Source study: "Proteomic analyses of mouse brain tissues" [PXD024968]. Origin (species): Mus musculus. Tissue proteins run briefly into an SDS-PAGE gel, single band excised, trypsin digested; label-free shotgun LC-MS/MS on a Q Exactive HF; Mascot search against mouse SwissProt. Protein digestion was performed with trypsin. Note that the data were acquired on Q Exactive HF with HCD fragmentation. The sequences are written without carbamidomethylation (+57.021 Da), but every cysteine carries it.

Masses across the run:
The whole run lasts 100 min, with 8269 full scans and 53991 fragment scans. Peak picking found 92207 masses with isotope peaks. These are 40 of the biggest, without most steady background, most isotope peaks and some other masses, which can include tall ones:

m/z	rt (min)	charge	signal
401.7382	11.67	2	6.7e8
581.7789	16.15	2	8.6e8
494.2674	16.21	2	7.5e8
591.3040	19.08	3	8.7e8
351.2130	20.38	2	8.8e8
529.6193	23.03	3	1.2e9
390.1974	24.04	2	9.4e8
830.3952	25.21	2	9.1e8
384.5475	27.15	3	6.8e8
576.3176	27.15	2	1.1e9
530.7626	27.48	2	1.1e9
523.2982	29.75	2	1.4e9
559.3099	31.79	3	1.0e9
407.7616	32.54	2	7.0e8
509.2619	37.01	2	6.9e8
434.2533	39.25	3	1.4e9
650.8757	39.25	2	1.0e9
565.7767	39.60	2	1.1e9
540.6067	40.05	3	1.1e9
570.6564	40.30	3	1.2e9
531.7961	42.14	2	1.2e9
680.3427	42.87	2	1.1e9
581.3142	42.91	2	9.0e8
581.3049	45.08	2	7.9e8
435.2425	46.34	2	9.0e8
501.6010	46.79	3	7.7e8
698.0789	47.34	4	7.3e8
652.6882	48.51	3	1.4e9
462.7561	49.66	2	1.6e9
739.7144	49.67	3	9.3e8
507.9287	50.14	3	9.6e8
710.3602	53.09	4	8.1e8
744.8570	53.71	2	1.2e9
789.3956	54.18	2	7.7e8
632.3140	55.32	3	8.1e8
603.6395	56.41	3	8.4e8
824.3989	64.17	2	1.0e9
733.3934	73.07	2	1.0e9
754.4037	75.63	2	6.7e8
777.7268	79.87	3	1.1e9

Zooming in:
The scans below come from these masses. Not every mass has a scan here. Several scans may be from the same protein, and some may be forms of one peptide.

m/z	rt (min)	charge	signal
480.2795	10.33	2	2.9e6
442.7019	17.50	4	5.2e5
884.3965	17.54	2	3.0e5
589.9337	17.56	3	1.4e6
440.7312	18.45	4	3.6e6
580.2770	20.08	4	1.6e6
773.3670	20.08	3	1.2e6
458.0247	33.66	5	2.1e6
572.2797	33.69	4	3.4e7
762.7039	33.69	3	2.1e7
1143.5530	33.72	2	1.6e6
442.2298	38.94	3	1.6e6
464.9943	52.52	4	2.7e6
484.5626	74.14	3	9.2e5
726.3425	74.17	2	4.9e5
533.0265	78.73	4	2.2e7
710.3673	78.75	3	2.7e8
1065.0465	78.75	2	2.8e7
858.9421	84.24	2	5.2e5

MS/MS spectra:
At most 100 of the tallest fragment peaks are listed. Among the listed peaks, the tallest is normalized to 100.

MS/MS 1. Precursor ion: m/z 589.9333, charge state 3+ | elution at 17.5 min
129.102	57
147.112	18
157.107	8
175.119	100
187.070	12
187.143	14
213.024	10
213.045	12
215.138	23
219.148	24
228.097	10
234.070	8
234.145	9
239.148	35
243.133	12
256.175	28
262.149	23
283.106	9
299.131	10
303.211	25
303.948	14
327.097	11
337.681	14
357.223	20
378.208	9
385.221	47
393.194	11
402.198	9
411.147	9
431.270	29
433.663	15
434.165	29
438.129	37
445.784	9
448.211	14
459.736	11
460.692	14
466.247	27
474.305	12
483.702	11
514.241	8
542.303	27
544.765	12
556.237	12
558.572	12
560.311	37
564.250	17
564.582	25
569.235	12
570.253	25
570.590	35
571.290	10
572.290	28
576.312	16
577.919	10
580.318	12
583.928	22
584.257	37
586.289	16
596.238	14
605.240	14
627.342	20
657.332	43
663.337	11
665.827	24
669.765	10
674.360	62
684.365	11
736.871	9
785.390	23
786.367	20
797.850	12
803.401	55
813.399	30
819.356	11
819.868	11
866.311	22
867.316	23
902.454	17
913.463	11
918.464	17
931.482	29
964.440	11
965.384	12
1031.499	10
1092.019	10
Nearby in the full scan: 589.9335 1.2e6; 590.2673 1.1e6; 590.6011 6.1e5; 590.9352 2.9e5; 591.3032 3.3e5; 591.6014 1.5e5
Assignment: VRELEGEVENEQKR with an iron(III) ion in place of three protons (+52.911 Da) (unlocalised)
Chance of being right: 90%
Source protein: Myosin-1 (Myh1, Q5SX40) (or a close relative)
What each peak is: 175.12 y1, 303.21 y2, 431.27 y3, 560.31 y4, 674.36 y5, 337.68 y5++, 803.40 y6, 402.20 y6++, 902.45 y7, 1031.50 y8, 544.77 y9++, 665.83 y11++, 256.18 b2, 438.13 b3, 866.31 b7, 433.66 b7++, 965.38 b8, 157.11 y1-H2O, 542.30 y4-H2O, 657.33 y5-NH3, 785.39 y6-H2O, 786.37 y6-NH3, 393.19 y6-H2O++, 239.15 b2-NH3, 583.93 precursor-H2O+++, 584.26 precursor-NH3+++, 187.07 internal-EG, 215.14 internal-LE-CO, 243.13 internal-LE, 867.32 b7 iso1

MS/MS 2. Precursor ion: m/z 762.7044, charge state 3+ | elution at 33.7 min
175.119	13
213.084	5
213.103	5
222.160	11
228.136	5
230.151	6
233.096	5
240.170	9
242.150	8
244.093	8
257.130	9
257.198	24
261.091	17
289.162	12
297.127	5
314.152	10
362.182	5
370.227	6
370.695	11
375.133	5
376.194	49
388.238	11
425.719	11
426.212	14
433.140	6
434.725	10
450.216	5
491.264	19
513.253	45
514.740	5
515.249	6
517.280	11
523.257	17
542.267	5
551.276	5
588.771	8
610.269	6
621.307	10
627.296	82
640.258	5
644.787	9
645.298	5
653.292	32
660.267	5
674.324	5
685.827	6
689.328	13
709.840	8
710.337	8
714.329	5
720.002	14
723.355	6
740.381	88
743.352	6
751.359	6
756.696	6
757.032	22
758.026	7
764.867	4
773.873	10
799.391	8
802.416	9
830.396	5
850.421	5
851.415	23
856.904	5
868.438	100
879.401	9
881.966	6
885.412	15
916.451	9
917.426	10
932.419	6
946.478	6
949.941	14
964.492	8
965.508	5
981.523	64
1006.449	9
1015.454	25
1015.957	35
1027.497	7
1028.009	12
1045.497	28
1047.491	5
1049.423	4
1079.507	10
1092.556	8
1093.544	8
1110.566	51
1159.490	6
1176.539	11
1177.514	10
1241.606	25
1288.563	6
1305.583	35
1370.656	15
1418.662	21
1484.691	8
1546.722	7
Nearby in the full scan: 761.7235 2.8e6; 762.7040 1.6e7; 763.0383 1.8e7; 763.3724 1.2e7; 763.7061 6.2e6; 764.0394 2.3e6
Assignment: KKMEGDLNEMEIQLNHSNR
Chance of being right: 99%
Source protein: Myosin-1 (Myh1, Q5SX40) (or a close relative)
What each peak is: 175.12 y1, 289.16 y2, 376.19 y3, 513.25 y4, 257.13 y4++, 627.30 y5, 314.15 y5++, 740.38 y6, 370.70 y6++, 868.44 y7, 434.73 y7++, 981.52 y8, 491.26 y8++, 1110.57 y9, 1241.61 y10, 621.31 y10++, 1370.66 y11, 685.83 y11++, 1484.69 y12, 799.39 y13++, 856.90 y14++, 885.41 y15++, 949.94 y16++, 1015.45 y17++, 1079.51 y18++, 720.00 y18+++, 257.20 b2, 388.24 b3, 517.28 b4, 689.33 b6, 802.42 b7, 916.45 b8, 1045.50 b9, 523.26 b9++, 1176.54 b10, 588.77 b10++, 1305.58 b11, 653.29 b11++, 1418.66 b12, 709.84 b12++, 1546.72 b13, 773.87 b13++, 610.27 y5-NH3, 723.36 y6-NH3, 362.18 y6-NH3++, 850.42 y7-H2O, 851.42 y7-NH3, 425.72 y7-H2O++, 426.21 y7-NH3++, 964.49 y8-NH3, 1092.56 y9-H2O, 1093.54 y9-NH3, 1006.45 y17-H2O++, 240.17 b2-NH3, 370.23 b3-H2O, 450.22 b8-NH3++, 1027.50 b9-H2O, 514.74 b9-NH3++, 1288.56 b11-NH3, 644.79 b11-NH3++, 764.87 b13-H2O++, 1047.49 b18-H2O++, 756.70 precursor-H2O+++, 757.03 precursor-NH3+++, 228.14 internal-LN, 233.10 internal-ME-CO, 242.15 internal-IQ, 244.09 internal-NE, 261.09 internal-ME, 375.13 internal-NEM, 433.14 internal-MEGD, 710.34 b12++ iso1, 1015.96 y17++ iso1

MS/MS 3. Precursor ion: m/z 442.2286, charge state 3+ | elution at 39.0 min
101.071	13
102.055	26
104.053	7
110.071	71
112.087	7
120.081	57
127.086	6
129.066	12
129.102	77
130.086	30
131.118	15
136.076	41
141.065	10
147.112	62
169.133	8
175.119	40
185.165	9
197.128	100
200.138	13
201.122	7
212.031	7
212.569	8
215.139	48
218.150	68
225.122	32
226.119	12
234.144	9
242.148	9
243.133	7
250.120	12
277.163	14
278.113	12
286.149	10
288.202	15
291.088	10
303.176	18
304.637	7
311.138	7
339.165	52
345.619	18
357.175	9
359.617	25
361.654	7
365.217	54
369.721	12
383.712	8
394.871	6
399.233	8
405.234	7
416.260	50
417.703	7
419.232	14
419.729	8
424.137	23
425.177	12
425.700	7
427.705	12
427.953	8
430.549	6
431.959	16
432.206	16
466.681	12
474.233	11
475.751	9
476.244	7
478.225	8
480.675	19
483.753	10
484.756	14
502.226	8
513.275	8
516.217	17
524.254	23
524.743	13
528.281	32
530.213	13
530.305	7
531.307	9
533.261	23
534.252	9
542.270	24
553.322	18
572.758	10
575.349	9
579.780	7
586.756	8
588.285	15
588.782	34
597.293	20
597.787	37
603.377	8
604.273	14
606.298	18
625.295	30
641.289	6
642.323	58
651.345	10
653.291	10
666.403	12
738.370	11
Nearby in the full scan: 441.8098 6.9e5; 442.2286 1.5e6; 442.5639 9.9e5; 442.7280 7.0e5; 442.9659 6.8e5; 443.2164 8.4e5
Assignment: LQDLVDKLQSK plus a calcium ion in place of two protons (+37.947 Da), site not determined
Chance of being right: 90%
Source protein: Myosin-1 (Myh1, Q5SX40)
What each peak is: 147.11 y1, 234.14 y2, 603.38 y5, 484.76 y8++, 542.27 y9++, 606.30 y10++, 242.15 b2, 357.18 b3, 425.70 b7++, 129.10 y1-H2O, 130.09 y1-NH3, 475.75 y8-H2O++, 476.24 y8-NH3++, 533.26 y9-H2O++, 597.29 y10-H2O++, 597.79 y10-NH3++, 225.12 b2-NH3, 339.17 b3-H2O, 101.07 imm Q

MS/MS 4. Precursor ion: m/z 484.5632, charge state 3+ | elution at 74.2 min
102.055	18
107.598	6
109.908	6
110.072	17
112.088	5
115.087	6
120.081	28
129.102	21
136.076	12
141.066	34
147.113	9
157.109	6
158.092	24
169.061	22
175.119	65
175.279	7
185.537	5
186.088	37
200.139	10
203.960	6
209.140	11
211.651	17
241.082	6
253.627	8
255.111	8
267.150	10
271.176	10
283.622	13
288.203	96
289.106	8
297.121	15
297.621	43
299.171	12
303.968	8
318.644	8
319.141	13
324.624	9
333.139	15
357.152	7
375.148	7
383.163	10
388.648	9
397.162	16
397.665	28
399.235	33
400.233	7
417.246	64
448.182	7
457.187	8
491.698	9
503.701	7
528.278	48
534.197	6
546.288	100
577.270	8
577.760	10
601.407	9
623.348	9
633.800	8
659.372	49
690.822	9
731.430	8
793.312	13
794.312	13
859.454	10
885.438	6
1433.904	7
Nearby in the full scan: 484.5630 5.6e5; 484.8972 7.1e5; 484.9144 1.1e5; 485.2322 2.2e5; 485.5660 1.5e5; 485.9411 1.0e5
Assignment: ANLLQAEIEELR, carrying an iron(III) ion in place of three protons (+52.911 Da) at an undetermined site
Chance of being right: 90%
Source protein: Myosin-1 (Myh1, Q5SX40) (or a close relative)
What each peak is: 175.12 y1, 288.20 y2, 417.25 y3, 546.29 y4, 659.37 y5, 633.80 y10++, 690.82 y11++, 186.09 b2, 299.17 b3, 793.31 b7, 157.11 y1-H2O, 399.24 y3-H2O, 528.28 y4-H2O, 169.06 b2-NH3, 158.09 a2, 271.18 a3, 102.06 imm E, 112.09 imm R-NH3, 794.31 b7 iso1

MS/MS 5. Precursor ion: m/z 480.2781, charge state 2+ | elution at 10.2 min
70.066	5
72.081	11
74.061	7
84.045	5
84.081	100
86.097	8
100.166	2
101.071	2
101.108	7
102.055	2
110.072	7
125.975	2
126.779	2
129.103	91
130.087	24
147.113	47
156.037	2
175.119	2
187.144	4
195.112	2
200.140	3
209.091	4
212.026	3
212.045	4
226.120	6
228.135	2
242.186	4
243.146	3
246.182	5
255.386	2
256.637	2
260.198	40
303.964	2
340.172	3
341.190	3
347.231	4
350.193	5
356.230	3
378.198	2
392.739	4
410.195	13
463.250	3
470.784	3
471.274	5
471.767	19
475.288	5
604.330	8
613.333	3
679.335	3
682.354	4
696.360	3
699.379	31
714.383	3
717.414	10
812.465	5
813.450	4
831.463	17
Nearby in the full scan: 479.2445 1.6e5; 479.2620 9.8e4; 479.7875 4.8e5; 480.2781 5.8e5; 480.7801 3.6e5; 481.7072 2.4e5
Assignment: KNLEQTVK
Chance of being right: 99%
Source protein: Myosin-1 (Myh1, Q5SX40) (or a close relative)
What each peak is: 147.11 y1, 246.18 y2, 347.23 y3, 475.29 y4, 604.33 y5, 717.41 y6, 831.46 y7, 243.15 b2, 356.23 b3, 613.33 b5, 714.38 b6, 813.45 b7, 129.10 y1-H2O, 130.09 y1-NH3, 226.12 b2-NH3, 696.36 b6-H2O, 101.11 a1, 471.27 precursor-H2O++, 471.77 precursor-NH3++, 72.08 imm V, 74.06 imm T, 84.05 imm E-H2O, 84.08 imm K-NH3, 86.10 imm L/I, 101.07 imm Q, 102.06 imm E

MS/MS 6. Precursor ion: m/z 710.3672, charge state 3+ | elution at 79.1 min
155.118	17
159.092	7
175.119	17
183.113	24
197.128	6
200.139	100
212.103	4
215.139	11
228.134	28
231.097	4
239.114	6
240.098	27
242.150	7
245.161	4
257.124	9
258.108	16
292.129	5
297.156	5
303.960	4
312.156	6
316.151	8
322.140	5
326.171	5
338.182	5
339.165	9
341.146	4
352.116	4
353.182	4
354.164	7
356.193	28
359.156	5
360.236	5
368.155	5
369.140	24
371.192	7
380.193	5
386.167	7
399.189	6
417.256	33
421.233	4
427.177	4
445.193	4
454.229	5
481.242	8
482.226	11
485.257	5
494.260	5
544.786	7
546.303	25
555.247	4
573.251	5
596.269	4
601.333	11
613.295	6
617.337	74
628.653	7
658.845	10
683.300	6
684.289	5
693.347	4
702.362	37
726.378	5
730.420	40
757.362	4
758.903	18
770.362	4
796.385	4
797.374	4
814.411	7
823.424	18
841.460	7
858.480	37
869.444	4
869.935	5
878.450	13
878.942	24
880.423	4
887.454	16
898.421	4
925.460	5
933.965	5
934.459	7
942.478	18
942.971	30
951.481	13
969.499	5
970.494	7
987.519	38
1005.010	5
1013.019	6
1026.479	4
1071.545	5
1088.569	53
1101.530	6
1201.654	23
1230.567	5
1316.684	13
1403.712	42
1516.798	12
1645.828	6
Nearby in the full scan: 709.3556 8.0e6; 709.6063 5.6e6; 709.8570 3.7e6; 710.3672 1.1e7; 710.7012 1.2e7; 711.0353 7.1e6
Assignment: NLQQEISDLTEQIAEGGKR
Chance of being right: 99%
Source protein: Myosin-1 (Myh1, Q5SX40) (or a close relative)
What each peak is: 175.12 y1, 360.24 y3, 417.26 y4, 546.30 y5, 617.34 y6, 730.42 y7, 858.48 y8, 987.52 y9, 494.26 y9++, 1088.57 y10, 544.79 y10++, 1201.65 y11, 601.33 y11++, 1316.68 y12, 658.85 y12++, 1403.71 y13, 702.36 y13++, 1516.80 y14, 758.90 y14++, 1645.83 y15, 823.42 y15++, 887.45 y16++, 951.48 y17++, 228.13 b2, 356.19 b3, 613.30 b5, 726.38 b6, 841.46 y8-NH3, 421.23 y8-NH3++, 970.49 y9-NH3, 485.26 y9-H2O++, 1071.55 y10-NH3, 814.41 y15-H2O++, 878.45 y16-H2O++, 878.94 y16-NH3++, 942.48 y17-H2O++, 942.97 y17-NH3++, 338.18 b3-H2O, 339.17 b3-NH3, 596.27 b5-NH3, 796.39 b7-NH3, 200.14 a2, 197.13 internal-LT-H2O, 215.14 internal-LT, 231.10 internal-TE, 240.10 internal-QE-H2O, 242.15 internal-LQ, 257.12 internal-QQ, 258.11 internal-QE, 316.15 internal-ISD, 341.15 internal-TEQ-H2O, 353.18 internal-QEI-H2O, 359.16 internal-TEQ, 368.16 internal-QQE-H2O, 371.19 internal-QEI, 386.17 internal-QQE, 445.19 internal-EISD

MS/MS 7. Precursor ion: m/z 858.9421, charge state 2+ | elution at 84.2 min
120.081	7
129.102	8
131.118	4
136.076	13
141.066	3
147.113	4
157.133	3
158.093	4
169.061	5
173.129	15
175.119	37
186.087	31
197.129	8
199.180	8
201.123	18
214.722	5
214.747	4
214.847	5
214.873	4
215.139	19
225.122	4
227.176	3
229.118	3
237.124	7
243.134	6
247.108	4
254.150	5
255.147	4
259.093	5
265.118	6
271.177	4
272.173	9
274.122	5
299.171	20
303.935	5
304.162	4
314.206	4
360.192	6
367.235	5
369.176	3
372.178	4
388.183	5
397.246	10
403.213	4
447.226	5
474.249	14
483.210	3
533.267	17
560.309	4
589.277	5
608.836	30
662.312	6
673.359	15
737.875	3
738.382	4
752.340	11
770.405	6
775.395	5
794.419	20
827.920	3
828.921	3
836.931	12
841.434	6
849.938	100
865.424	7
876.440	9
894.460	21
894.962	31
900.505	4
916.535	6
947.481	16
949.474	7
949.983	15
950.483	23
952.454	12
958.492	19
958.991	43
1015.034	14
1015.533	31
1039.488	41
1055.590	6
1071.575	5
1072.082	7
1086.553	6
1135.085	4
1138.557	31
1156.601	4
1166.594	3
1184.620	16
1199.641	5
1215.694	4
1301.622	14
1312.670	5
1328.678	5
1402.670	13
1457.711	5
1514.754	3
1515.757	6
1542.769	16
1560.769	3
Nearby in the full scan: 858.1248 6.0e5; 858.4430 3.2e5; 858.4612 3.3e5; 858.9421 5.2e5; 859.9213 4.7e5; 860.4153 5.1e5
Assignment: EIEELRATLEQTER
Chance of being right: 99%
Source protein: Myosin-1 (Myh1, Q5SX40) (or a close relative)
What each peak is: 175.12 y1, 304.16 y2, 533.27 y4, 662.31 y5, 775.40 y6, 876.44 y7, 947.48 y8, 474.25 y8++, 608.84 y10++, 673.36 y11++, 737.88 y12++, 794.42 y13++, 243.13 b2, 372.18 b3, 770.41 b6, 841.43 b7, 1055.59 b9, 1184.62 b10, 1312.67 b11, 1542.77 b13, 158.09 y1-NH3, 388.18 y3-NH3, 1086.55 y9-NH3, 1199.64 y10-NH3, 1328.68 y11-NH3, 1457.71 y12-NH3, 225.12 b2-H2O, 483.21 b4-H2O, 1166.59 b10-H2O, 215.14 a2, 849.94 precursor-H2O++, 738.38 y12++ iso1

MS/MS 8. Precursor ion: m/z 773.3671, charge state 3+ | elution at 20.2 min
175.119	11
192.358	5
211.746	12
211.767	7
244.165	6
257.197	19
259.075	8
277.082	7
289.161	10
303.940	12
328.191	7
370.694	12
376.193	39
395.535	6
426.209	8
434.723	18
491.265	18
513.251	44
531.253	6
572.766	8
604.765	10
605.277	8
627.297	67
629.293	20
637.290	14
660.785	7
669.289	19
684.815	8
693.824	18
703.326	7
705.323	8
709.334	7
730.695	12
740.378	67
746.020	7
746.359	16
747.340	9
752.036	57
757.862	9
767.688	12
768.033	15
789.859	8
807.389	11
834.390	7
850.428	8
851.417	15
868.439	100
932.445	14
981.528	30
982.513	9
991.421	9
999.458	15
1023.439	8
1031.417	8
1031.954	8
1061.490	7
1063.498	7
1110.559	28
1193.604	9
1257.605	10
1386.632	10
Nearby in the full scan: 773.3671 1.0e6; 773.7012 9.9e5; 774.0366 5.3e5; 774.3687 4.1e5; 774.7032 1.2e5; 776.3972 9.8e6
Relative to scan 2, this peptide measures about 31.99 Da heavier. Recurring here: scan 2's y5, y6, y6++, y7, y7++, y8, y8++ and y9. Moved by the same mass, divided by the ion's charge: scan 2's b10++ to 604.77, b11++ to 669.29, b13++ to 789.86.
Assignment: KKM[Oxidation]EGDLNEM[Oxidation]EIQLNHSNR
Chance of being right: 99%
Source protein: Myosin-1 (Myh1, Q5SX40) (or a close relative)
What each peak is: 175.12 y1, 289.16 y2, 376.19 y3, 513.25 y4, 627.30 y5, 740.38 y6, 370.69 y6++, 868.44 y7, 434.72 y7++, 981.53 y8, 491.27 y8++, 1110.56 y9, 1257.61 y10, 629.29 y10++, 1386.63 y11, 693.82 y11++, 807.39 y13++, 257.20 b2, 705.32 b6, 932.45 b8, 1061.49 b9, 531.25 b9++, 604.77 b10++, 669.29 b11++, 789.86 b13++, 850.43 y7-H2O, 851.42 y7-NH3, 426.21 y7-NH3++, 1193.60 y10-CH4SO, 684.82 y11-H2O++, 660.79 b11-NH3++, 1063.50 b18-H2O++, 752.04 precursor-CH4SO+++, 767.69 precursor-NH3+++, 259.08 internal-M[Oxidation]E-H2O, 277.08 internal-M[Oxidation]E

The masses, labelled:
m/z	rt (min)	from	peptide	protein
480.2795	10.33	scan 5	KNLEQTVK	Myh1 (or a close relative)
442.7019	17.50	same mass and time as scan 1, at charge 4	VRELEGEVENEQKR with an iron(III) ion in place of three protons (+52.911 Da) (unlocalised)	Myh1 (or a close relative)
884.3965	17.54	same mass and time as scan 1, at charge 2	VRELEGEVENEQKR plus an iron(III) ion in place of three protons (+52.911 Da), site not determined	Myh1 (or a close relative)
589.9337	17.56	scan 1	VRELEGEVENEQKR with an iron(III) ion in place of three protons (+52.911 Da) (unlocalised)	Myh1 (or a close relative)
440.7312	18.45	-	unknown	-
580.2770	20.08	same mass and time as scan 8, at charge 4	KKM[Oxidation]EGDLNEM[Oxidation]EIQLNHSNR	Myh1 (or a close relative)
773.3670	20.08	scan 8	KKM[Oxidation]EGDLNEM[Oxidation]EIQLNHSNR	Myh1 (or a close relative)
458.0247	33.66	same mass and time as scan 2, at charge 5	KKMEGDLNEMEIQLNHSNR	Myh1 (or a close relative)
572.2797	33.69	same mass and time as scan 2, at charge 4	KKMEGDLNEMEIQLNHSNR	Myh1 (or a close relative)
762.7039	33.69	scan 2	KKMEGDLNEMEIQLNHSNR	Myh1 (or a close relative)
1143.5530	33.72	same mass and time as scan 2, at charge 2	KKMEGDLNEMEIQLNHSNR	Myh1 (or a close relative)
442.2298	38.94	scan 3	LQDLVDKLQSK, carrying a calcium ion in place of two protons (+37.947 Da) at an undetermined site	Myh1
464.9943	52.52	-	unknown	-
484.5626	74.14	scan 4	ANLLQAEIEELR and an iron(III) ion in place of three protons (+52.911 Da), position not fixed by the fragments	Myh1 (or a close relative)
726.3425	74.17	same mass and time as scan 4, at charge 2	ANLLQAEIEELR, carrying an iron(III) ion in place of three protons (+52.911 Da) at an undetermined site	Myh1 (or a close relative)
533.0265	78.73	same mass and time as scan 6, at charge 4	NLQQEISDLTEQIAEGGKR	Myh1 (or a close relative)
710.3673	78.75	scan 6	NLQQEISDLTEQIAEGGKR	Myh1 (or a close relative)
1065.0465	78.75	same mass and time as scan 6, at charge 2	NLQQEISDLTEQIAEGGKR	Myh1 (or a close relative)
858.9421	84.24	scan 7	EIEELRATLEQTER	Myh1 (or a close relative)

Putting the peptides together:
- Scans 1, 2, 3, 4, 5, 6, 7 and 8: 7 peptides of Myosin-1 (Myh1, Q5SX40). These scans cover residues 1511-1529, 1623-1641, 1685-1704, 1791-1798, 1826-1839 and 1871-1881 of its 1942 residues. 6 of the peptides could also come from a close relative.